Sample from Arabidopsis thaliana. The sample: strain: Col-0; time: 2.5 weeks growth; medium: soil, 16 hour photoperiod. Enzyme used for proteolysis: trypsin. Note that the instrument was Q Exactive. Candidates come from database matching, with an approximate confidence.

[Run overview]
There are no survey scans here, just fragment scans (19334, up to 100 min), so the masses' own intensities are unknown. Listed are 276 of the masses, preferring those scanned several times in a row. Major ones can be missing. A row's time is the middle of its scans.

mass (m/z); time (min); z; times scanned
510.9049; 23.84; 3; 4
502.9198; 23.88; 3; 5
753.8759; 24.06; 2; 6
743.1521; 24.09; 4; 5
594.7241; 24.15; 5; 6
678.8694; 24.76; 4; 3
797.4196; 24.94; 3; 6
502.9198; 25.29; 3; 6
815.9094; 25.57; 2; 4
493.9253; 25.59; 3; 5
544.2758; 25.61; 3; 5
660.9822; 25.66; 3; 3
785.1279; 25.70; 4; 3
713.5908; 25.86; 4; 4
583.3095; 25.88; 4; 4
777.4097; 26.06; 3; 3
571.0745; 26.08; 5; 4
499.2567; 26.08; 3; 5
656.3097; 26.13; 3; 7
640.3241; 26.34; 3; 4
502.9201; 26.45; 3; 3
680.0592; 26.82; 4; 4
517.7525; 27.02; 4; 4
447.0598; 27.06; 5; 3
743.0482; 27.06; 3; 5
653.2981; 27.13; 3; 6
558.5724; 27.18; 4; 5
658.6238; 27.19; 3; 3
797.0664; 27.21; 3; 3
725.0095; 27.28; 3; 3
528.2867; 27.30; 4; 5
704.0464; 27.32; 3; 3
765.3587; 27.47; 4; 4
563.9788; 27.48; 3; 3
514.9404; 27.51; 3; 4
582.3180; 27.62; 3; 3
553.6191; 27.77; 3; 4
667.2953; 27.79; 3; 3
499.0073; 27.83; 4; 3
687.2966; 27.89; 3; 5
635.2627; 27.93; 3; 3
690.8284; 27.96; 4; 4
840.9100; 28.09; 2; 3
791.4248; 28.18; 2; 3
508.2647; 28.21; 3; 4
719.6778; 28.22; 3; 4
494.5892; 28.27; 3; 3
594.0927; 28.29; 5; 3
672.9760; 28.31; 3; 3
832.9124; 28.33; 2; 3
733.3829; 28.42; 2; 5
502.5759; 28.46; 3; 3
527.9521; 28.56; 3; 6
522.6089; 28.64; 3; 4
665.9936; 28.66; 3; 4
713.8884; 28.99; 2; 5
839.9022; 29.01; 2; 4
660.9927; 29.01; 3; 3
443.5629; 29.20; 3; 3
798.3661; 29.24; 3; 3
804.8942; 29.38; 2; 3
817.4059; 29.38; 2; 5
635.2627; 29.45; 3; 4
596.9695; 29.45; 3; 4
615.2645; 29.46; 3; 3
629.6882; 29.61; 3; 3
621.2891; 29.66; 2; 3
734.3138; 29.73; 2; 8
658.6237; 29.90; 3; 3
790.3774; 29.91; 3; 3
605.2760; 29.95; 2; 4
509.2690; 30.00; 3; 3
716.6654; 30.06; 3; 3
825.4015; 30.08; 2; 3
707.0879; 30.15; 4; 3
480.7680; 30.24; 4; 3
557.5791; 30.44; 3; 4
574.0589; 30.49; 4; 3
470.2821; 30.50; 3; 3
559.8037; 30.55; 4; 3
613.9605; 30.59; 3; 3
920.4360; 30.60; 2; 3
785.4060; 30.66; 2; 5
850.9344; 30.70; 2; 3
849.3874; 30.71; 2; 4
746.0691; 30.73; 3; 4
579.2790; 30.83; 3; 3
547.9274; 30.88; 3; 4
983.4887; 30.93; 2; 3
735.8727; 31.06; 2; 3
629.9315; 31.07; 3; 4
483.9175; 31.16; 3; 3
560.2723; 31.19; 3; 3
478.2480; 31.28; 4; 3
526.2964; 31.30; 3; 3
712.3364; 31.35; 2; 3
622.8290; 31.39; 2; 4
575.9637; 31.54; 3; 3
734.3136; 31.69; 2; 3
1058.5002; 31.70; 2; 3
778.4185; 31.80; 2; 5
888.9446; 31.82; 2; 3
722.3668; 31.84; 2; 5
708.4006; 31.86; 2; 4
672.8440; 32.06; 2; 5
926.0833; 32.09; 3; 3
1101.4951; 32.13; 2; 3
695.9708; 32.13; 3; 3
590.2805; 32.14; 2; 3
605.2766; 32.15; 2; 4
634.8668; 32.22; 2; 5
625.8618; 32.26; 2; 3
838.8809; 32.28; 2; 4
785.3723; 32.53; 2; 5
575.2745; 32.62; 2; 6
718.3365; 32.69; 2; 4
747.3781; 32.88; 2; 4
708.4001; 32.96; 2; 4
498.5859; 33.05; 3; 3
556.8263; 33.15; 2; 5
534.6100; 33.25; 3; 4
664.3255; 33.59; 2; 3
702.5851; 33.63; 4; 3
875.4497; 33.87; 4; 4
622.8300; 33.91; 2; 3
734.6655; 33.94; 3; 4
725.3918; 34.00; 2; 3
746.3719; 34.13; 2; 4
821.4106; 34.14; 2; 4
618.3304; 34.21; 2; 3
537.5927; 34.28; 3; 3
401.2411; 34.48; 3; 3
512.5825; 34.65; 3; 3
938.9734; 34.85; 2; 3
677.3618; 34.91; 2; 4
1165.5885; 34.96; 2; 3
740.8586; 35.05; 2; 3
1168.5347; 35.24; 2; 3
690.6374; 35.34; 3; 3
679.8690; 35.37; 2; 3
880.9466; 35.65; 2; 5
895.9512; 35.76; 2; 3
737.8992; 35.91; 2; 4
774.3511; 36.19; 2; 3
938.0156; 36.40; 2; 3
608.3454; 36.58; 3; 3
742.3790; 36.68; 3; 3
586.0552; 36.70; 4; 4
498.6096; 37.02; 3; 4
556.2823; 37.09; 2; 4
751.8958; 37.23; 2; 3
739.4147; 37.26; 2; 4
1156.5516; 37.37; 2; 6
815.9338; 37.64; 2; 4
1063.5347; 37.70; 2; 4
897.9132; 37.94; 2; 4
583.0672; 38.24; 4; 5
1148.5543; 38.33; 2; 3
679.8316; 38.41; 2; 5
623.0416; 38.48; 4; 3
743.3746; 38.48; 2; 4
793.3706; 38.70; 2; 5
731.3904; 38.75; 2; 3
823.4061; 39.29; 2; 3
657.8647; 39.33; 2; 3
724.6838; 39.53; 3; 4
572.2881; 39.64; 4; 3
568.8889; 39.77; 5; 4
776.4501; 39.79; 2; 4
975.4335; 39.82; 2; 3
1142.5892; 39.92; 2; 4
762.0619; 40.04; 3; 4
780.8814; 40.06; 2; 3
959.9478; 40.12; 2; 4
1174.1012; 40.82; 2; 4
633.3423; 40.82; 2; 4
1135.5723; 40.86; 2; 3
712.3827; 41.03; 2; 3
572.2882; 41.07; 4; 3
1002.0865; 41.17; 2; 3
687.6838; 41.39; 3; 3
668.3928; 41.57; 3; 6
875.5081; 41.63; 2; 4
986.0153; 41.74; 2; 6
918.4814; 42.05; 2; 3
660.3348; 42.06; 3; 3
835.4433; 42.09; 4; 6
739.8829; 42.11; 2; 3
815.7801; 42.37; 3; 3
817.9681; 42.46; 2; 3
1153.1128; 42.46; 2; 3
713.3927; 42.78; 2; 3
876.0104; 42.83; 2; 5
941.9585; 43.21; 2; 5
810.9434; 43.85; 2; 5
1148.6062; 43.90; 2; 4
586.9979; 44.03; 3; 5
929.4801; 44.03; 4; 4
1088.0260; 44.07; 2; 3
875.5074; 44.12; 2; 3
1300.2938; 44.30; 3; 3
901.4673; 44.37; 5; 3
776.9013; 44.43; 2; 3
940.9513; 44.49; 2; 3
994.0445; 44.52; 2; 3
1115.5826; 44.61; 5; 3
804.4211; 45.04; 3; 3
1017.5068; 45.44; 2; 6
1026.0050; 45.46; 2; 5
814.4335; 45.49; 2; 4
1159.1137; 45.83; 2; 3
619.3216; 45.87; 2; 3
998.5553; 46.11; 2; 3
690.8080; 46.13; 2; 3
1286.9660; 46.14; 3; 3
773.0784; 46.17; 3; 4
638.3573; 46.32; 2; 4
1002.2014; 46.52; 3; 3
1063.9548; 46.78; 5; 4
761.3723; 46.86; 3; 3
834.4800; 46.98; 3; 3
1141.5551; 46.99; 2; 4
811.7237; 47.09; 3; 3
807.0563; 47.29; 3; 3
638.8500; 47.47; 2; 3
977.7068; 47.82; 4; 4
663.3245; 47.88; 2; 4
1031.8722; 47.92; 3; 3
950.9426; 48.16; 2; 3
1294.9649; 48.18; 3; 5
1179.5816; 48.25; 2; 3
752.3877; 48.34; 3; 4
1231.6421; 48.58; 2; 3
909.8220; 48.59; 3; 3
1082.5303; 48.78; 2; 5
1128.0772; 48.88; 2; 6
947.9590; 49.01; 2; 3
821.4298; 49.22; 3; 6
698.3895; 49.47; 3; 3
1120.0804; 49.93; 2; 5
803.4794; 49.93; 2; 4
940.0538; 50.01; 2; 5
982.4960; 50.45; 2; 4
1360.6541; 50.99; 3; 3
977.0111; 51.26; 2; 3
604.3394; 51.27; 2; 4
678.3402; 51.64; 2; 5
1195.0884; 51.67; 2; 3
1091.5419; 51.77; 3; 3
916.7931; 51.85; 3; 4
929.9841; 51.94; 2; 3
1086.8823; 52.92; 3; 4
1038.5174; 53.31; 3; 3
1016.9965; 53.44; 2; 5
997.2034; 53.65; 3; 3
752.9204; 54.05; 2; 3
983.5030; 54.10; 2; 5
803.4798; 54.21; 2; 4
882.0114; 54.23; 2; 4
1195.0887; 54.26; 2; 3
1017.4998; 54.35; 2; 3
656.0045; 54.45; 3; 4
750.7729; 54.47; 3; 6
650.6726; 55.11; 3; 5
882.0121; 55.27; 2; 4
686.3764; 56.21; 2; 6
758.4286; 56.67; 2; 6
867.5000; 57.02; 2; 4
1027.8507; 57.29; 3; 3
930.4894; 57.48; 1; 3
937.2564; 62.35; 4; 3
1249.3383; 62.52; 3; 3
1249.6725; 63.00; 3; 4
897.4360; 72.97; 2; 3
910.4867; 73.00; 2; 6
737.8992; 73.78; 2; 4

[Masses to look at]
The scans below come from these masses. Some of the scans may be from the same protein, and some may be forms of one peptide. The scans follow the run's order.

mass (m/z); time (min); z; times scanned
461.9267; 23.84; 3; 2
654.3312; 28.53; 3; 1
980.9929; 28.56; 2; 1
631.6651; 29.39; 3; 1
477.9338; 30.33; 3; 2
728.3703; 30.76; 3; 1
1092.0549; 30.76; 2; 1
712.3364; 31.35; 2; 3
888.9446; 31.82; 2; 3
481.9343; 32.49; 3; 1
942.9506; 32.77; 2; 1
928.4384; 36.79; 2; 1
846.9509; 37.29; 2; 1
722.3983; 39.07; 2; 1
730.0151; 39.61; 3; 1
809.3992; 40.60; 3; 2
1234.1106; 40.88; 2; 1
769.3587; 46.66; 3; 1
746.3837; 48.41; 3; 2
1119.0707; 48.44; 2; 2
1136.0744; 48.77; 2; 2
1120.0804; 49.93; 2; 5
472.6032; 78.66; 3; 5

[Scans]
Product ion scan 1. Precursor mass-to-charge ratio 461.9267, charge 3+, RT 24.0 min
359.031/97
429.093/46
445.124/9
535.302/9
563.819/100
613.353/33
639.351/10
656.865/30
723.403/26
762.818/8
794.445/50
Candidate peptides:
1) ASVGFKAGVKEYK: 0.99
Protein: Ribulose bisphosphate carboxylase large chain (rbcL, O03042)
Ion assignments:
359.031/97 unknown
429.093/46 unknown
445.124/9 unknown
535.302/9 y9^2
563.819/100 y10^2
613.353/33 y11^2
639.351/10 unknown
656.865/30 y12^2
723.403/26 y6
762.818/8 unknown
794.445/50 y7

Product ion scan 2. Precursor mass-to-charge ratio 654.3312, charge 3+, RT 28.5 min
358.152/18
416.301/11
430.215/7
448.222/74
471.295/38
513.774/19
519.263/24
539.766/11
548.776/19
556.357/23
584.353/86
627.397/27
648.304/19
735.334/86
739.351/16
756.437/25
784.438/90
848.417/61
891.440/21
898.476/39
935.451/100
Candidate peptides:
1) RVSAGLAENQSLSEAWS[+27.9949]K: 0.85
2) anything else: 0.15
Protein: a variant or close relative of Photosystem II CP47 reaction center protein (psbB, P56777)
Ion assignments:
358.152/18 unknown
416.301/11 unknown
430.215/7 y3-H2O
448.222/74 y3
471.295/38 unknown
513.774/19 b10^2
519.263/24 y4
539.766/11 unknown
548.776/19 b11-NH3^2
556.357/23 a6
584.353/86 b6
627.397/27 unknown
648.304/19 y5
735.334/86 y6
739.351/16 unknown
756.437/25 a8
784.438/90 b8
848.417/61 y7
891.440/21 unknown
898.476/39 b9
935.451/100 y8

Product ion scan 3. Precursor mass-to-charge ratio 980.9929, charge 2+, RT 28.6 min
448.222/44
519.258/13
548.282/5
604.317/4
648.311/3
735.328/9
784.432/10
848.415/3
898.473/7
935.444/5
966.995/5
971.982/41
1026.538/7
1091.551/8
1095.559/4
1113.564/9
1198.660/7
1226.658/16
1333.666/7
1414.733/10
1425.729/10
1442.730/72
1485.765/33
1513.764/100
Candidate peptides:
1) RVSAGLAENQSLSEAWS[+27.9949]K: 0.40
2) anything else: 0.60
Protein: a variant or close relative of Photosystem II CP47 reaction center protein (psbB, P56777), if the peptide is right
Ion assignments:
448.222/44 y3
519.258/13 y4
548.282/5 b11-H2O^2
604.317/4 unknown
648.311/3 y5
735.328/9 y6
784.432/10 b8
848.415/3 y7
898.473/7 b9
935.444/5 y8
966.995/5 unknown
971.982/41 parent-H2O^2
1026.538/7 b10
1091.551/8 unknown
1095.559/4 b11-H2O
1113.564/9 b11
1198.660/7 a12
1226.658/16 b12
1333.666/7 unknown
1414.733/10 a14
1425.729/10 unknown
1442.730/72 b14
1485.765/33 a15
1513.764/100 b15

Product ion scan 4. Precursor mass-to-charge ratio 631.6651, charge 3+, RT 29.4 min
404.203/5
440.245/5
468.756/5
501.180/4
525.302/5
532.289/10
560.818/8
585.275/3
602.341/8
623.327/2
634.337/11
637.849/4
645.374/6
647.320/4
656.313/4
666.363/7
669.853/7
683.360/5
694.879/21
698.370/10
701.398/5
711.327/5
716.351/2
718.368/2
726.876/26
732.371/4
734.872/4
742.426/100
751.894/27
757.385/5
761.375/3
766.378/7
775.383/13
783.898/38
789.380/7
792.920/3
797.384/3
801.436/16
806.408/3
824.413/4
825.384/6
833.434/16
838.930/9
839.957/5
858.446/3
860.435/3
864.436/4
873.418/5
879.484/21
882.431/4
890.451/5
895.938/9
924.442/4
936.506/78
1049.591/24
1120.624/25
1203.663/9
Candidate peptides:
1) INVNGGAM[+15.9949]AIGHPLGATGAR: 0.99
Protein: 3-ketoacyl-CoA thiolase 2, peroxisomal (PED1, Q56WD9)
Ion assignments:
404.203/5 unknown
440.245/5 y9^2
468.756/5 y10^2
501.180/4 unknown
525.302/5 y11^2
532.289/10 y6
560.818/8 y12^2
585.275/3 unknown
602.341/8 unknown
623.327/2 unknown
634.337/11 y13^2
637.849/4 unknown
645.374/6 y7
647.320/4 unknown
656.313/4 unknown
666.363/7 y15-CH4SO^2
669.853/7 y14^2
683.360/5 unknown
694.879/21 y16-CH4SO^2
698.370/10 y15^2
701.398/5 unknown
711.327/5 unknown
716.351/2 unknown
718.368/2 y16-NH3^2
726.876/26 y16^2
732.371/4 unknown
734.872/4 unknown
742.426/100 y8
751.894/27 y17-CH4SO^2
757.385/5 unknown
761.375/3 unknown
766.378/7 unknown
775.383/13 y17-NH3^2
783.898/38 y17^2
789.380/7 unknown
792.920/3 unknown
797.384/3 unknown
801.436/16 y18-CH4SO^2
806.408/3 unknown
824.413/4 unknown
825.384/6 unknown
833.434/16 y18^2
838.930/9 unknown
839.957/5 unknown
858.446/3 unknown
860.435/3 unknown
864.436/4 unknown
873.418/5 unknown
879.484/21 y9
882.431/4 unknown
890.451/5 y19^2
895.938/9 unknown
924.442/4 unknown
936.506/78 y10
1049.591/24 y11
1120.624/25 y12
1203.663/9 y13-CH4SO

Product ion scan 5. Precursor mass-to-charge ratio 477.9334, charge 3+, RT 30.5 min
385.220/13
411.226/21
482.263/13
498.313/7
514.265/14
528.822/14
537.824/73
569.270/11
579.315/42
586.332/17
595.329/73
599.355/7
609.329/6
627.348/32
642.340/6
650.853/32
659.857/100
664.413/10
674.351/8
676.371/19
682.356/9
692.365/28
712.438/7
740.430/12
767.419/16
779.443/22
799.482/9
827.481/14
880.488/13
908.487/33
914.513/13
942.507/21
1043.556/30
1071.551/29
Candidate peptides:
1) LEDLRIP[+15.9949]PAYTK: 0.75
2) anything else: 0.25
Protein: Ribulose bisphosphate carboxylase large chain (rbcL, O03042), if the peptide is right
Ion assignments:
385.220/13 int. DLR
411.226/21 y3
482.263/13 y4
498.313/7 unknown
514.265/14 int. EDLR
528.822/14 y9-H2O^2
537.824/73 y9^2
569.270/11 unknown
579.315/42 y5
586.332/17 y10-H2O^2
595.329/73 y10^2
599.355/7 a5
609.329/6 unknown
627.348/32 b5
642.340/6 unknown
650.853/32 y11-H2O^2
659.857/100 y11^2
664.413/10 unknown
674.351/8 y6-H2O
676.371/19 unknown
682.356/9 unknown
692.365/28 y6
712.438/7 a6
740.430/12 b6
767.419/16 unknown
779.443/22 unknown
799.482/9 unknown
827.481/14 unknown
880.488/13 unknown
908.487/33 unknown
914.513/13 unknown
942.507/21 unknown
1043.556/30 unknown
1071.551/29 unknown

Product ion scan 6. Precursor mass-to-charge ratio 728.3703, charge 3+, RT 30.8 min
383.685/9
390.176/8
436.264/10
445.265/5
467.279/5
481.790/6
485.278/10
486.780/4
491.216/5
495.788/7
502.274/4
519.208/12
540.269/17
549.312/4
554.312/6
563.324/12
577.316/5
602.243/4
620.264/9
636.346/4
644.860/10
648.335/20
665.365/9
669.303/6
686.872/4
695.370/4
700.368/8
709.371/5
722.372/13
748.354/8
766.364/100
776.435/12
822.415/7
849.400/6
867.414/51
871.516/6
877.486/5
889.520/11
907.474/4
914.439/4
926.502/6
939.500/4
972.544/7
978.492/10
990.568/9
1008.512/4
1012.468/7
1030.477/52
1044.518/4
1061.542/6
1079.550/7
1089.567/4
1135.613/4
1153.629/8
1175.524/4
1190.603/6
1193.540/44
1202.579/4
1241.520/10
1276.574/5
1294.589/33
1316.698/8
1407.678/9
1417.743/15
Candidate peptides:
1) AGVKEYKLTYYTPEYETK: 0.99
Protein: Ribulose bisphosphate carboxylase large chain (rbcL, O03042)
Ion assignments:
383.685/9 y6^2
390.176/8 unknown
436.264/10 b8-H2O^2
445.265/5 b8^2
467.279/5 unknown
481.790/6 unknown
485.278/10 b5
486.780/4 b9-H2O^2
491.216/5 int. YTPE
495.788/7 b9^2
502.274/4 unknown
519.208/12 int. PEYE
540.269/17 y4
549.312/4 unknown
554.312/6 unknown
563.324/12 unknown
577.316/5 b10^2
602.243/4 unknown
620.264/9 unknown
636.346/4 unknown
644.860/10 unknown
648.335/20 b6
665.365/9 unknown
669.303/6 y5
686.872/4 unknown
695.370/4 unknown
700.368/8 b12-H2O^2
709.371/5 b12^2
722.372/13 parent-H2O^3
748.354/8 y6-H2O
766.364/100 y6
776.435/12 b7
822.415/7 b14^2
849.400/6 y7-H2O
867.414/51 y7
871.516/6 b8-H2O
877.486/5 unknown
889.520/11 b8
907.474/4 unknown
914.439/4 y14^2
926.502/6 unknown
939.500/4 unknown
972.544/7 b9-H2O
978.492/10 y15^2
990.568/9 b9
1008.512/4 unknown
1012.468/7 y8-H2O
1030.477/52 y8
1044.518/4 unknown
1061.542/6 unknown
1079.550/7 unknown
1089.567/4 unknown
1135.613/4 b10-H2O
1153.629/8 b10
1175.524/4 y9-H2O
1190.603/6 unknown
1193.540/44 y9
1202.579/4 unknown
1241.520/10 unknown
1276.574/5 y10-H2O
1294.589/33 y10
1316.698/8 b11
1407.678/9 y11
1417.743/15 b12

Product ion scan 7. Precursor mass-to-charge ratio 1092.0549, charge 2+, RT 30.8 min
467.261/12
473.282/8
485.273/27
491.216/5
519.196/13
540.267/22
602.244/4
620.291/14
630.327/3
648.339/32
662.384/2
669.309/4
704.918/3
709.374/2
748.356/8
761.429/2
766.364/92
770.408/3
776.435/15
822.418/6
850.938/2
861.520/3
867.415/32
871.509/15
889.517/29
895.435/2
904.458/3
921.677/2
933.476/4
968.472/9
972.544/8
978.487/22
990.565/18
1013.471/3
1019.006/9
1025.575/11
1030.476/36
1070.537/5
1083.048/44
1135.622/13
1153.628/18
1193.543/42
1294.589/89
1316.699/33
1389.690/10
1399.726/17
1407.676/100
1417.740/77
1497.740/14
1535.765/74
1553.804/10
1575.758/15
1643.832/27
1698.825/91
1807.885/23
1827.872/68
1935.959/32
Same neutral mass as scan 6, in a different charge state and at about the same time. Recurring here: scan 6's y5, y6, y7, y8, y9, y10, y11 and y15^2.
Candidate peptides:
1) AGVKEYKLTYYTPEYETK: 0.99
Protein: Ribulose bisphosphate carboxylase large chain (rbcL, O03042)
Ion assignments:
467.261/12 b5-H2O
473.282/8 unknown
485.273/27 b5
491.216/5 int. YTPE
519.196/13 unknown
540.267/22 y4
602.244/4 unknown
620.291/14 unknown
630.327/3 b6-H2O
648.339/32 b6
662.384/2 unknown
669.309/4 y5
704.918/3 unknown
709.374/2 b12^2
748.356/8 y6-H2O
761.429/2 unknown
766.364/92 y6
770.408/3 unknown
776.435/15 b7
822.418/6 b14^2
850.938/2 unknown
861.520/3 a8
867.415/32 y7
871.509/15 b8-H2O
889.517/29 b8
895.435/2 b15-NH3^2
904.458/3 unknown
921.677/2 unknown
933.476/4 unknown
968.472/9 b16^2
972.544/8 b9-H2O
978.487/22 y15^2
990.565/18 b9
1013.471/3 unknown
1019.006/9 b17^2
1025.575/11 unknown
1030.476/36 y8
1070.537/5 unknown
1083.048/44 parent-H2O^2
1135.622/13 b10-H2O
1153.628/18 b10
1193.543/42 y9
1294.589/89 y10
1316.699/33 b11
1389.690/10 unknown
1399.726/17 b12-H2O
1407.676/100 y11
1417.740/77 b12
1497.740/14 unknown
1535.765/74 y12
1553.804/10 unknown
1575.758/15 unknown
1643.832/27 b14
1698.825/91 y13
1807.885/23 unknown
1827.872/68 y14
1935.959/32 b16

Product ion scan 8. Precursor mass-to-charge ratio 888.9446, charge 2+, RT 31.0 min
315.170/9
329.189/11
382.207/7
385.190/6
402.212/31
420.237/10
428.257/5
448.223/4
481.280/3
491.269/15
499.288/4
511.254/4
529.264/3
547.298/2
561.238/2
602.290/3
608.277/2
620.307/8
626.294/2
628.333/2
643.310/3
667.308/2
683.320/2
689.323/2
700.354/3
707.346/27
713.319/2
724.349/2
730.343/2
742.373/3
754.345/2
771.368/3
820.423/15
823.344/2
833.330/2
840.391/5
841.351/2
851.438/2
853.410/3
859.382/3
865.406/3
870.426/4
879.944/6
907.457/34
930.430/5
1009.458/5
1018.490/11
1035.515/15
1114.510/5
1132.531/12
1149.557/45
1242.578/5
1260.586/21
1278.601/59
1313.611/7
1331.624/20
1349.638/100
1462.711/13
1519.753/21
Candidate peptides:
1) VSAGLAENQSLSEAWSK: 0.99
Protein: a variant or close relative of Photosystem II CP47 reaction center protein (psbB, P56777)
Ion assignments:
315.170/9 b4
329.189/11 unknown
382.207/7 unknown
385.190/6 unknown
402.212/31 y3-H2O
420.237/10 unknown
428.257/5 b5
448.223/4 unknown
481.280/3 b6-H2O
491.269/15 y4
499.288/4 b6
511.254/4 unknown
529.264/3 unknown
547.298/2 unknown
561.238/2 unknown
602.290/3 y5-H2O
608.277/2 unknown
620.307/8 y5
626.294/2 unknown
628.333/2 b7
643.310/3 unknown
667.308/2 unknown
683.320/2 unknown
689.323/2 y6-H2O
700.354/3 unknown
707.346/27 y6
713.319/2 unknown
724.349/2 unknown
730.343/2 unknown
742.373/3 b8
754.345/2 unknown
771.368/3 unknown
820.423/15 y7
823.344/2 unknown
833.330/2 unknown
840.391/5 unknown
841.351/2 unknown
851.438/2 unknown
853.410/3 b9-NH3
859.382/3 unknown
865.406/3 unknown
870.426/4 b9
879.944/6 parent-H2O^2
907.457/34 y8
930.430/5 unknown
1009.458/5 unknown
1018.490/11 y9-NH3
1035.515/15 y9
1114.510/5 unknown
1132.531/12 y10-NH3
1149.557/45 y10
1242.578/5 unknown
1260.586/21 y11-H2O
1278.601/59 y11
1313.611/7 unknown
1331.624/20 y12-H2O
1349.638/100 y12
1462.711/13 y13
1519.753/21 y14

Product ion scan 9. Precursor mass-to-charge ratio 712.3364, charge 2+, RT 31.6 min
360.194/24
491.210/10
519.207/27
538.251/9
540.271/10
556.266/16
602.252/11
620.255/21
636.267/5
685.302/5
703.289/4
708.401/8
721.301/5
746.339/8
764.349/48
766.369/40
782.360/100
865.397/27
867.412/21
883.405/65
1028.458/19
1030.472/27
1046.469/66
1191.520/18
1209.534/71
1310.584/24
Candidate peptides:
1) LTYYTP[+15.9949]EYETK: 0.35
2) anything else: 0.65
Protein: Ribulose bisphosphate carboxylase large chain (rbcL, O03042), if the peptide is right
Ion assignments:
360.194/24 b3-H2O
491.210/10 unknown
519.207/27 unknown
538.251/9 unknown
540.271/10 y4
556.266/16 unknown
602.252/11 unknown
620.255/21 unknown
636.267/5 unknown
685.302/5 unknown
703.289/4 unknown
708.401/8 unknown
721.301/5 unknown
746.339/8 unknown
764.349/48 y6-H2O
766.369/40 unknown
782.360/100 y6
865.397/27 y7-H2O
867.412/21 unknown
883.405/65 y7
1028.458/19 y8-H2O
1030.472/27 unknown
1046.469/66 y8
1191.520/18 y9-H2O
1209.534/71 y9
1310.584/24 y10

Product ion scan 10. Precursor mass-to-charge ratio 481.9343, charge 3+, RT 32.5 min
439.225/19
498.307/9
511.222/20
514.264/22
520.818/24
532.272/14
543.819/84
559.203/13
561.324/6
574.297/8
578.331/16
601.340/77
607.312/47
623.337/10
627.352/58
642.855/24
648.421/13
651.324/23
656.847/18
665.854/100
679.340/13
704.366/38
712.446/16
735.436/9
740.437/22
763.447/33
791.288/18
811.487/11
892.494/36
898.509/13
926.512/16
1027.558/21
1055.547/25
Candidate peptides:
1) LEDLRIPPAYT[+27.9949]K: 0.85
2) anything else: 0.15
Protein: Ribulose bisphosphate carboxylase large chain (rbcL, O03042)
Ion assignments:
439.225/19 y3
498.307/9 int. DLRI
511.222/20 unknown
514.264/22 int. EDLR
520.818/24 unknown
532.272/14 unknown
543.819/84 y9^2
559.203/13 unknown
561.324/6 unknown
574.297/8 unknown
578.331/16 unknown
601.340/77 y10^2
607.312/47 y5
623.337/10 unknown
627.352/58 b5
642.855/24 unknown
648.421/13 unknown
651.324/23 unknown
656.847/18 y11-H2O^2
665.854/100 y11^2
679.340/13 unknown
704.366/38 y6
712.446/16 a6
735.436/9 unknown
740.437/22 b6
763.447/33 unknown
791.288/18 unknown
811.487/11 unknown
892.494/36 unknown
898.509/13 unknown
926.512/16 unknown
1027.558/21 unknown
1055.547/25 unknown

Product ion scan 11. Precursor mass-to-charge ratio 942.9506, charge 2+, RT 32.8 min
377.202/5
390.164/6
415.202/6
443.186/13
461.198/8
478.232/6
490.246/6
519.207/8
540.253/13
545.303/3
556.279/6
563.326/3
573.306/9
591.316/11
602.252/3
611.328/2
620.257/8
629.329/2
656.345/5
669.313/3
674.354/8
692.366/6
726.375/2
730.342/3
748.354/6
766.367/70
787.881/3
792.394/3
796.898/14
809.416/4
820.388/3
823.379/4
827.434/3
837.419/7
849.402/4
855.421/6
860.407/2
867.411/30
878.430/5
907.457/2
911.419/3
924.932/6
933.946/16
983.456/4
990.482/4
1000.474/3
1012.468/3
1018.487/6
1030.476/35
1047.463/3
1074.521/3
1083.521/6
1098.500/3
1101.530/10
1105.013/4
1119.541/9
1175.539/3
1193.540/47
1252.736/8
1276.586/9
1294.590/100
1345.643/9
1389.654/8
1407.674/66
Candidate peptides: unidentified

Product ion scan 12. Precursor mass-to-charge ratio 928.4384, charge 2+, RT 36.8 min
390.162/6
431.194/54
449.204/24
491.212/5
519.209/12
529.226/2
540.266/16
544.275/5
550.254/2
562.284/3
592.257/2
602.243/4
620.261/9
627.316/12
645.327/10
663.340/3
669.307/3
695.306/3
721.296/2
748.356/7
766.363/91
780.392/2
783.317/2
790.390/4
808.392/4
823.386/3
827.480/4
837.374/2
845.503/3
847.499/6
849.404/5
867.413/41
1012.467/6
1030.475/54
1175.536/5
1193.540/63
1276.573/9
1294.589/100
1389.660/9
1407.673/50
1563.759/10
Relative to scan 6, this peptide measures about 327.23 Da lighter. Recurring here: that scan's y4, y5, y6, y7, y8, y9, y10 and y11. Shifted by that mass: that scan's b7 to 449.204 (b3 here), b8 to 562.284 (b4 here), b9 to 663.340 (b5 here).
Candidate peptides:
1) EYK[+27.9949]LTYYTPEYETK: 0.90
Protein: Ribulose bisphosphate carboxylase large chain (rbcL, O03042)
Ion assignments:
390.162/6 unknown
431.194/54 b3-H2O
449.204/24 b3
491.212/5 int. YTPE
519.209/12 int. PEYE
529.226/2 unknown
540.266/16 y4
544.275/5 b4-H2O
550.254/2 unknown
562.284/3 b4
592.257/2 unknown
602.243/4 unknown
620.261/9 int. PEYET
627.316/12 unknown
645.327/10 b5-H2O
663.340/3 b5
669.307/3 y5
695.306/3 unknown
721.296/2 unknown
748.356/7 y6-H2O
766.363/91 y6
780.392/2 unknown
783.317/2 unknown
790.390/4 unknown
808.392/4 b6-H2O
823.386/3 unknown
827.480/4 unknown
837.374/2 unknown
845.503/3 unknown
847.499/6 unknown
849.404/5 y7-H2O
867.413/41 y7
1012.467/6 y8-H2O
1030.475/54 y8
1175.536/5 y9-H2O
1193.540/63 y9
1276.573/9 y10-H2O
1294.589/100 y10
1389.660/9 y11-H2O
1407.673/50 y11
1563.759/10 y12

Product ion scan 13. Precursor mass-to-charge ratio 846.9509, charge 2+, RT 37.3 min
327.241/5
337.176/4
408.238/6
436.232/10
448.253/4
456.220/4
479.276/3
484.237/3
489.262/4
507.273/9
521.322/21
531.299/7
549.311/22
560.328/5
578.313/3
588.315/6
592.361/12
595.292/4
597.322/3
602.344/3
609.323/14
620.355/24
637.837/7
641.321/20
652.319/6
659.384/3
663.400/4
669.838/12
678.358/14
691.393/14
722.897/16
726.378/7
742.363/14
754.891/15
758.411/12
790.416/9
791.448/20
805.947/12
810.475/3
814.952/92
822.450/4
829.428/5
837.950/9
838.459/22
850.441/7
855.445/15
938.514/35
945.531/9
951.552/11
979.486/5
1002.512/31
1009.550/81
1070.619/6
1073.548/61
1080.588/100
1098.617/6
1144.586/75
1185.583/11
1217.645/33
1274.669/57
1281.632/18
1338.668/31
Candidate peptides:
1) LAGLGHAAFLFM[+15.9949]TTAR: 0.99
Protein: Photosynthetic NDH subunit of subcomplex B 1, chloroplastic (PNSB1, Q9S9N6)
Ion assignments:
327.241/5 unknown
337.176/4 unknown
408.238/6 unknown
436.232/10 unknown
448.253/4 y4
456.220/4 unknown
479.276/3 unknown
484.237/3 unknown
489.262/4 unknown
507.273/9 unknown
521.322/21 a6
531.299/7 b6-H2O
549.311/22 b6
560.328/5 unknown
578.313/3 unknown
588.315/6 unknown
592.361/12 a7
595.292/4 y5
597.322/3 unknown
602.344/3 b7-H2O
609.323/14 y11-CH4SO^2
620.355/24 b7
637.837/7 y12-CH4SO^2
641.321/20 y11^2
652.319/6 unknown
659.384/3 unknown
663.400/4 a8
669.838/12 y12^2
678.358/14 y6-CH4SO
691.393/14 b8
722.897/16 unknown
726.378/7 y13^2
742.363/14 y6
754.891/15 y14^2
758.411/12 y15-CH4SO^2
790.416/9 y15^2
791.448/20 y7-CH4SO
805.947/12 unknown
810.475/3 unknown
814.952/92 parent-CH4SO^2
822.450/4 unknown
829.428/5 unknown
837.950/9 parent-H2O^2
838.459/22 b9
850.441/7 unknown
855.445/15 y7
938.514/35 y8-CH4SO
945.531/9 unknown
951.552/11 b10
979.486/5 unknown
1002.512/31 y8
1009.550/81 y9-CH4SO
1070.619/6 a11
1073.548/61 y9
1080.588/100 b11-H2O
1098.617/6 b11
1144.586/75 y10
1185.583/11 unknown
1217.645/33 y11-CH4SO
1274.669/57 y12-CH4SO
1281.632/18 y11
1338.668/31 y12

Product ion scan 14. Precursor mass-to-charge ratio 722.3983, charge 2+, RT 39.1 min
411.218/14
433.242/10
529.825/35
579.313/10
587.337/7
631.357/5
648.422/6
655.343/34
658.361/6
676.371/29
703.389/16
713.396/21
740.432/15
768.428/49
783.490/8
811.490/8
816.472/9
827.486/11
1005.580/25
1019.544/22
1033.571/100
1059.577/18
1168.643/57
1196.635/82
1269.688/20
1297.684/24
Candidate peptides:
1) [+27.9949]-LEDLRIPPAYTK: 0.85
2) anything else: 0.15
Protein: Ribulose bisphosphate carboxylase large chain (rbcL, O03042)
Ion assignments:
411.218/14 unknown
433.242/10 b7^2
529.825/35 y9^2
579.313/10 y5
587.337/7 y10^2
631.357/5 unknown
648.422/6 unknown
655.343/34 b5
658.361/6 y6-H2O
676.371/29 y6
703.389/16 unknown
713.396/21 parent-H2O^2
740.432/15 a6
768.428/49 b6
783.490/8 unknown
811.490/8 unknown
816.472/9 unknown
827.486/11 unknown
1005.580/25 a9
1019.544/22 unknown
1033.571/100 b9
1059.577/18 unknown
1168.643/57 a10
1196.635/82 b10
1269.688/20 a11
1297.684/24 b11

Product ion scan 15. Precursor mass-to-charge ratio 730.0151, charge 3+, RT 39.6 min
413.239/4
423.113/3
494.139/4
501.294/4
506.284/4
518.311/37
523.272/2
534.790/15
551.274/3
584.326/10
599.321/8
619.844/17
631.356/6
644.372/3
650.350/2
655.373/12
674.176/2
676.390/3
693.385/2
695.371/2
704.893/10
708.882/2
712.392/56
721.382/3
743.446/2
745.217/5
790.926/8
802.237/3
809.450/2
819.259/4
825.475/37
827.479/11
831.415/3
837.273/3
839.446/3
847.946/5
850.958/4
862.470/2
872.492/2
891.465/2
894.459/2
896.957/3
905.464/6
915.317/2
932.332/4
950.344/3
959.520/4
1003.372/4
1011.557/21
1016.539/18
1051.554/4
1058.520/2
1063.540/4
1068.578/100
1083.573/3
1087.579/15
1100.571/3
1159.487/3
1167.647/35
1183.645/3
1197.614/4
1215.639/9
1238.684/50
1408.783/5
Candidate peptides:
1) AGSM[+31.9898]DNGDGIAVGWLGHPVFR: 0.85
2) anything else: 0.15
Protein: Photosystem II CP47 reaction center protein (psbB, P56777)
Ion assignments:
413.239/4 y7^2
423.113/3 unknown
494.139/4 unknown
501.294/4 unknown
506.284/4 y8^2
518.311/37 y4
523.272/2 unknown
534.790/15 y9^2
551.274/3 unknown
584.326/10 y10^2
599.321/8 unknown
619.844/17 y11^2
631.356/6 unknown
644.372/3 unknown
650.350/2 unknown
655.373/12 y5
674.176/2 unknown
676.390/3 y12^2
693.385/2 unknown
695.371/2 y6-NH3
704.893/10 y13^2
708.882/2 unknown
712.392/56 y6
721.382/3 unknown
743.446/2 unknown
745.217/5 unknown
790.926/8 y15^2
802.237/3 unknown
809.450/2 unknown
819.259/4 b9-H2O
825.475/37 y7
827.479/11 unknown
831.415/3 unknown
837.273/3 b9
839.446/3 unknown
847.946/5 y16^2
850.958/4 unknown
862.470/2 unknown
872.492/2 unknown
891.465/2 unknown
894.459/2 unknown
896.957/3 y17-NH3^2
905.464/6 y17^2
915.317/2 unknown
932.332/4 b10-H2O
950.344/3 b10
959.520/4 unknown
1003.372/4 b11-H2O
1011.557/21 y8
1016.539/18 unknown
1051.554/4 y9-NH3
1058.520/2 unknown
1063.540/4 unknown
1068.578/100 y9
1083.573/3 unknown
1087.579/15 unknown
1100.571/3 unknown
1159.487/3 b13-H2O
1167.647/35 y10
1183.645/3 unknown
1197.614/4 unknown
1215.639/9 unknown
1238.684/50 y11
1408.783/5 y13

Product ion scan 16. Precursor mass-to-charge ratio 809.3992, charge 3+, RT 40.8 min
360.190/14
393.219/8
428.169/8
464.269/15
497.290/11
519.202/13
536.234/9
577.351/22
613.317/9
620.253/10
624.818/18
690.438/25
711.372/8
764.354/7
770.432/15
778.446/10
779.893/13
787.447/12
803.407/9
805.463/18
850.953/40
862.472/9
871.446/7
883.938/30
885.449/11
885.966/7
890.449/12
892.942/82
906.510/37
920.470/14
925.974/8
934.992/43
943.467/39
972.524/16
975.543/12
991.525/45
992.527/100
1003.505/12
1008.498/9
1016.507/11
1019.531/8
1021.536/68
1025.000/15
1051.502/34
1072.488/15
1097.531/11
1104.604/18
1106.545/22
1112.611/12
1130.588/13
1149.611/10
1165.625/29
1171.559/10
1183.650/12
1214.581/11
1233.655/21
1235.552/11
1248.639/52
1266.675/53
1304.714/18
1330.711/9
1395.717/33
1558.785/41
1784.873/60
Candidate peptides: no confident match

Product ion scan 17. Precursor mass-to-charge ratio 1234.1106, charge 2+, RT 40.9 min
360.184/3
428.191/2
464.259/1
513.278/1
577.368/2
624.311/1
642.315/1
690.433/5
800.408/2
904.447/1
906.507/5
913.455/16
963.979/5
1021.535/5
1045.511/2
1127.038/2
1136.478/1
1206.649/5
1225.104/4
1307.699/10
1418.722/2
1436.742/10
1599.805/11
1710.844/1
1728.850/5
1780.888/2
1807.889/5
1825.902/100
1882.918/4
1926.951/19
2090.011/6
Candidate peptides:
1) LTYYTPEYETK[+57.0215]DTDILAAFR: 0.90
Protein: Ribulose bisphosphate carboxylase large chain (rbcL, O03042)
Ion assignments:
360.184/3 unknown
428.191/2 unknown
464.259/1 y4
513.278/1 unknown
577.368/2 unknown
624.311/1 unknown
642.315/1 b5
690.433/5 y6
800.408/2 y13^2
904.447/1 y15-H2O^2
906.507/5 y8
913.455/16 y15^2
963.979/5 y16^2
1021.535/5 y9
1045.511/2 y17^2
1127.038/2 y18^2
1136.478/1 unknown
1206.649/5 y10
1225.104/4 parent-H2O^2
1307.699/10 y11
1418.722/2 y12-H2O
1436.742/10 y12
1599.805/11 y13
1710.844/1 y14-H2O
1728.850/5 y14
1780.888/2 unknown
1807.889/5 y15-H2O
1825.902/100 y15
1882.918/4 unknown
1926.951/19 y16
2090.011/6 y17

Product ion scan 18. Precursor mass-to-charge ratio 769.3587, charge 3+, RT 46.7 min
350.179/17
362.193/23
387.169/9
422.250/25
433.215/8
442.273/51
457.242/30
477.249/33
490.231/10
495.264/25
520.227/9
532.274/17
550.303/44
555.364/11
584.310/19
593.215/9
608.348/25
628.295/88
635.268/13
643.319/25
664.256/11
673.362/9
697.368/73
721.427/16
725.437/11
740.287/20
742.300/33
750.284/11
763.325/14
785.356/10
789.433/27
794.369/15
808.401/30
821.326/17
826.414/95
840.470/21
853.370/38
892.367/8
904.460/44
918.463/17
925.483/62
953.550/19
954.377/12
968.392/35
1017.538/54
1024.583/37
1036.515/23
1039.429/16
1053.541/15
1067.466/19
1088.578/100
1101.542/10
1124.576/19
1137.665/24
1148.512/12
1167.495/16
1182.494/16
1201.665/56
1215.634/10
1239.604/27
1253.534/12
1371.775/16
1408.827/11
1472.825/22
Candidate peptides:
1) DVFAGIDPDLDAQVEFGAFQK, carrying an aluminium ion in place of three protons (+23.958 Da) at an undetermined site: 0.90
Protein: Photosystem II CP47 reaction center protein (psbB, P56777)
Ion assignments:
350.179/17 unknown
362.193/23 unknown
387.169/9 unknown
422.250/25 unknown
433.215/8 unknown
442.273/51 unknown
457.242/30 unknown
477.249/33 unknown
490.231/10 b5
495.264/25 unknown
520.227/9 unknown
532.274/17 unknown
550.303/44 y5
555.364/11 unknown
584.310/19 unknown
593.215/9 unknown
608.348/25 unknown
628.295/88 unknown
635.268/13 unknown
643.319/25 unknown
664.256/11 unknown
673.362/9 unknown
697.368/73 y6
721.427/16 unknown
725.437/11 unknown
740.287/20 unknown
742.300/33 b7
750.284/11 unknown
763.325/14 unknown
785.356/10 unknown
789.433/27 unknown
794.369/15 unknown
808.401/30 y7-H2O
821.326/17 unknown
826.414/95 y7
840.470/21 unknown
853.370/38 unknown
892.367/8 unknown
904.460/44 unknown
918.463/17 unknown
925.483/62 y8
953.550/19 unknown
954.377/12 b9
968.392/35 unknown
1017.538/54 unknown
1024.583/37 unknown
1036.515/23 y9-NH3
1039.429/16 unknown
1053.541/15 y9
1067.466/19 b10
1088.578/100 unknown
1101.542/10 unknown
1124.576/19 y10
1137.665/24 unknown
1148.512/12 unknown
1167.495/16 unknown
1182.494/16 b11
1201.665/56 unknown
1215.634/10 unknown
1239.604/27 y11
1253.534/12 b12
1371.775/16 unknown
1408.827/11 unknown
1472.825/22 unknown

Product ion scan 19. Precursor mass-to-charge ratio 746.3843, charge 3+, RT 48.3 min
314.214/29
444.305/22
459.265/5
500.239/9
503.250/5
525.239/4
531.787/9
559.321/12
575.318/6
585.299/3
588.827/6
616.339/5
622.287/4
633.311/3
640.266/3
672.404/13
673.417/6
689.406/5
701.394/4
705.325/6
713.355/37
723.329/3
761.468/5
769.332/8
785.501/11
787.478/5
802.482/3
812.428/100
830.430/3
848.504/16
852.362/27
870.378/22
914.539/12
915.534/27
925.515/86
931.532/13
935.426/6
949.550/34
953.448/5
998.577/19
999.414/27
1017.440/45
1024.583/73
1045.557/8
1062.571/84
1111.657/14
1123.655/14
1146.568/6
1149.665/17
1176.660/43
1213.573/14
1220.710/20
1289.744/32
Candidate peptides:
1) M[+15.9949]PTFFETFPVVLVD[-18.0106]GDGIVR: 0.85
2) anything else: 0.15
Protein: Photosystem II CP47 reaction center protein (psbB, P56777)
Ion assignments:
314.214/29 unknown
444.305/22 unknown
459.265/5 unknown
500.239/9 unknown
503.250/5 unknown
525.239/4 int. TFFE
531.787/9 unknown
559.321/12 y5
575.318/6 unknown
585.299/3 unknown
588.827/6 unknown
616.339/5 y6
622.287/4 int. PTFFE
633.311/3 unknown
640.266/3 unknown
672.404/13 unknown
673.417/6 unknown
689.406/5 unknown
701.394/4 unknown
705.325/6 b6-CH4SO
713.355/37 y7
723.329/3 unknown
761.468/5 unknown
769.332/8 b6
785.501/11 unknown
787.478/5 unknown
802.482/3 unknown
812.428/100 y8
830.430/3 unknown
848.504/16 unknown
852.362/27 b7-H2O
870.378/22 b7
914.539/12 unknown
915.534/27 unknown
925.515/86 y9
931.532/13 unknown
935.426/6 unknown
949.550/34 unknown
953.448/5 b8-CH4SO
998.577/19 unknown
999.414/27 b8-H2O
1017.440/45 b8
1024.583/73 y10
1045.557/8 y19^2
1062.571/84 unknown
1111.657/14 unknown
1123.655/14 y11
1146.568/6 unknown
1149.665/17 unknown
1176.660/43 unknown
1213.573/14 b10
1220.710/20 y12
1289.744/32 unknown

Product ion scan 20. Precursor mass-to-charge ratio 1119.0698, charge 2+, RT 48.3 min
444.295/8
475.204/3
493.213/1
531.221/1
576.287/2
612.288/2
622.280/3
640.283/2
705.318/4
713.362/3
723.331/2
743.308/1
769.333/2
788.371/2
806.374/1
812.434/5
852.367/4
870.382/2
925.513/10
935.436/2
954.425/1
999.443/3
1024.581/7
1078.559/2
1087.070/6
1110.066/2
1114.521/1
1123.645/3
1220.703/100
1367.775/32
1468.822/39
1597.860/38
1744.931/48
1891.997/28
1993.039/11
Candidate peptides:
1) M[+15.9949]PTFFETFPVVLVD[-18.0106]GDGIVR: 0.40
2) M[+15.9949]PTFFETFPVVLVDGD[-18.0106]GIVR: 0.40
3) MP[+15.9949]TFFETFPVVLVD[-18.0106]GDGIVR: 0.10
Protein: Photosystem II CP47 reaction center protein (psbB, P56777)
Ion assignments, assuming the first:
444.295/8 y4
475.204/3 b4-H2O
493.213/1 b4
531.221/1 unknown
576.287/2 b5-CH4SO
612.288/2 a5
622.280/3 unknown
640.283/2 b5
705.318/4 unknown
713.362/3 y7
723.331/2 unknown
743.308/1 unknown
769.333/2 b6
788.371/2 unknown
806.374/1 b7-CH4SO
812.434/5 y8
852.367/4 b7-H2O
870.382/2 b7
925.513/10 y9
935.436/2 unknown
954.425/1 unknown
999.443/3 unknown
1024.581/7 y10
1078.559/2 unknown
1087.070/6 parent-CH4SO^2
1110.066/2 parent-H2O^2
1114.521/1 unknown
1123.645/3 y11
1220.703/100 y12
1367.775/32 y13
1468.822/39 y14
1597.860/38 y15
1744.931/48 y16
1891.997/28 y17
1993.039/11 y18

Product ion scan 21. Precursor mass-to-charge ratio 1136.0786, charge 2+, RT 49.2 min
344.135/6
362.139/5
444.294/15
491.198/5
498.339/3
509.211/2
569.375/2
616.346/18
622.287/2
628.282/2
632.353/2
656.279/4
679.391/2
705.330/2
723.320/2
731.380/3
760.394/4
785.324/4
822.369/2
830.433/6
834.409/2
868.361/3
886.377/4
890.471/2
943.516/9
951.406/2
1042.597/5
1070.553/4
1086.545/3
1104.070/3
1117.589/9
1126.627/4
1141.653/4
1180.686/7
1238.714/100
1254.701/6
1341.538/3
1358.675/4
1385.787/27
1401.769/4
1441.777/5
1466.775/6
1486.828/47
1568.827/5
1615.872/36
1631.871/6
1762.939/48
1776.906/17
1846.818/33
Candidate peptides:
1) M[+15.9949]P[+15.9949]TFFETFPVVLVDGDGIVR: 0.75
2) anything else: 0.25
Protein: Photosystem II CP47 reaction center protein (psbB, P56777), if the peptide is right
Ion assignments:
344.135/6 unknown
362.139/5 b3
444.294/15 y4
491.198/5 b4-H2O
498.339/3 unknown
509.211/2 b4
569.375/2 unknown
616.346/18 y6
622.287/2 unknown
628.282/2 a5
632.353/2 unknown
656.279/4 b5
679.391/2 unknown
705.330/2 unknown
723.320/2 unknown
731.380/3 y7
760.394/4 unknown
785.324/4 b6
822.369/2 b7-CH4SO
830.433/6 y8
834.409/2 unknown
868.361/3 b7-H2O
886.377/4 b7
890.471/2 unknown
943.516/9 y9
951.406/2 unknown
1042.597/5 y10
1070.553/4 unknown
1086.545/3 unknown
1104.070/3 parent-CH4SO^2
1117.589/9 unknown
1126.627/4 unknown
1141.653/4 y11
1180.686/7 unknown
1238.714/100 y12
1254.701/6 unknown
1341.538/3 unknown
1358.675/4 unknown
1385.787/27 y13
1401.769/4 unknown
1441.777/5 unknown
1466.775/6 unknown
1486.828/47 y14
1568.827/5 unknown
1615.872/36 y15
1631.871/6 unknown
1762.939/48 y16
1776.906/17 unknown
1846.818/33 unknown

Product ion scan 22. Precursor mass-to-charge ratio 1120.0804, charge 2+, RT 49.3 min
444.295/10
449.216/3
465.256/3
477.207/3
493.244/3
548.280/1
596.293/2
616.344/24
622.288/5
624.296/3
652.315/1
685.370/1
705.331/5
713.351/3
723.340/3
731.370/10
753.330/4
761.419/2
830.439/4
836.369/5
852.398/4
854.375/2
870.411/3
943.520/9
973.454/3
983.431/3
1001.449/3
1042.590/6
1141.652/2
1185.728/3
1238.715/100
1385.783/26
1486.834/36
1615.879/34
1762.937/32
Candidate peptides:
1) MPTFFETFPVVLVDGDGIVR: 0.99
Protein: Photosystem II CP47 reaction center protein (psbB, P56777)
Ion assignments:
444.295/10 y4
449.216/3 unknown
465.256/3 unknown
477.207/3 unknown
493.244/3 int. PTFF
548.280/1 unknown
596.293/2 unknown
616.344/24 y6
622.288/5 int. PTFFE
624.296/3 unknown
652.315/1 unknown
685.370/1 unknown
705.331/5 unknown
713.351/3 y7-H2O
723.340/3 int. PTFFET
731.370/10 y7
753.330/4 b6
761.419/2 unknown
830.439/4 y8
836.369/5 b7-H2O
852.398/4 unknown
854.375/2 b7
870.411/3 unknown
943.520/9 y9
973.454/3 a8
983.431/3 b8-H2O
1001.449/3 b8
1042.590/6 y10
1141.652/2 y11
1185.728/3 unknown
1238.715/100 y12
1385.783/26 y13
1486.834/36 y14
1615.879/34 y15
1762.937/32 y16

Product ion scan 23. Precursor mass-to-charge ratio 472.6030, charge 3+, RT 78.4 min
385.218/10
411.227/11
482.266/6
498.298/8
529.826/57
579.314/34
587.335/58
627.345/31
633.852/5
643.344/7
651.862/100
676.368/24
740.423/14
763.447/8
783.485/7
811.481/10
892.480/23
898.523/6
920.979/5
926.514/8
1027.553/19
Compared with scan 10, the neutral mass is about 27.99 Da lighter. Shared peaks include scan 10's b5 and b6. Moved by the same mass, divided by the ion's charge: that scan's y3 to 411.227, y5 to 579.314, y6 to 676.368, y9^2 to 529.826, y10^2 to 587.335.
Candidate peptides:
1) LEDLRIPPAYTK: 0.99
Protein: Ribulose bisphosphate carboxylase large chain (rbcL, O03042)
Ion assignments:
385.218/10 int. DLR
411.227/11 y3
482.266/6 y4
498.298/8 unknown
529.826/57 y9^2
579.314/34 y5
587.335/58 y10^2
627.345/31 b5
633.852/5 unknown
643.344/7 y11-NH3^2
651.862/100 y11^2
676.368/24 y6
740.423/14 b6
763.447/8 unknown
783.485/7 unknown
811.481/10 unknown
892.480/23 unknown
898.523/6 unknown
920.979/5 unknown
926.514/8 unknown
1027.553/19 unknown

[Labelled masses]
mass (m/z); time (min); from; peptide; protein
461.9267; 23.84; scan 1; ASVGFKAGVKEYK; rbcL
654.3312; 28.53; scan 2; RVSAGLAENQSLSEAWS[+27.9949]K; a variant or close relative of psbB
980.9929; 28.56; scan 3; RVSAGLAENQSLSEAWS[+27.9949]K (only a guess); a variant or close relative of psbB, if the peptide is right
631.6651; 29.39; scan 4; INVNGGAM[+15.9949]AIGHPLGATGAR; PED1
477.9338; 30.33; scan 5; LEDLRIP[+15.9949]PAYTK (uncertain); rbcL, if the peptide is right
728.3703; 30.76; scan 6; AGVKEYKLTYYTPEYETK; rbcL
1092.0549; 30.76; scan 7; AGVKEYKLTYYTPEYETK; rbcL
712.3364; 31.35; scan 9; LTYYTP[+15.9949]EYETK (only a guess); rbcL, if the peptide is right
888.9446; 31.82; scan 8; VSAGLAENQSLSEAWSK; a variant or close relative of psbB
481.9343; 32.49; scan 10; LEDLRIPPAYT[+27.9949]K; rbcL
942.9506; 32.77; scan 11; unknown; -
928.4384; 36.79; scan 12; EYK[+27.9949]LTYYTPEYETK; rbcL
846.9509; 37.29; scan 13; LAGLGHAAFLFM[+15.9949]TTAR; PNSB1
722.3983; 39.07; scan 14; [+27.9949]-LEDLRIPPAYTK; rbcL
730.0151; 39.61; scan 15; AGSM[+31.9898]DNGDGIAVGWLGHPVFR; psbB
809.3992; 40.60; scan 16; unknown; -
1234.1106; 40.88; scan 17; LTYYTPEYETK[+57.0215]DTDILAAFR; rbcL
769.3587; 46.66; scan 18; DVFAGIDPDLDAQVEFGAFQK, carrying an aluminium ion in place of three protons (+23.958 Da) at an undetermined site; psbB
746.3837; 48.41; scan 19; M[+15.9949]PTFFETFPVVLVD[-18.0106]GDGIVR; psbB
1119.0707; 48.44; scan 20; M[+15.9949]PTFFETFPVVLVD[-18.0106]GDGIVR (site uncertain); psbB
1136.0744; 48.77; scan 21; M[+15.9949]P[+15.9949]TFFETFPVVLVDGDGIVR (uncertain); psbB, if the peptide is right
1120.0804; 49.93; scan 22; MPTFFETFPVVLVDGDGIVR; psbB
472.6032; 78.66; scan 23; LEDLRIPPAYTK; rbcL

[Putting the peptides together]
- Scans 1, 6, 7, 10, 12, 14, 17 and 23: 5 peptides of Ribulose bisphosphate carboxylase large chain (rbcL, O03042). These scans cover residues 9-41 and 135-146 of its 479 residues. Scans 5 and 9 may belong here too.
- Scans 2, 8, 15, 18, 19, 20 and 22: 5 peptides of Photosystem II CP47 reaction center protein (psbB, P56777) or of its close relatives. Scans 3 and 21 may belong here too.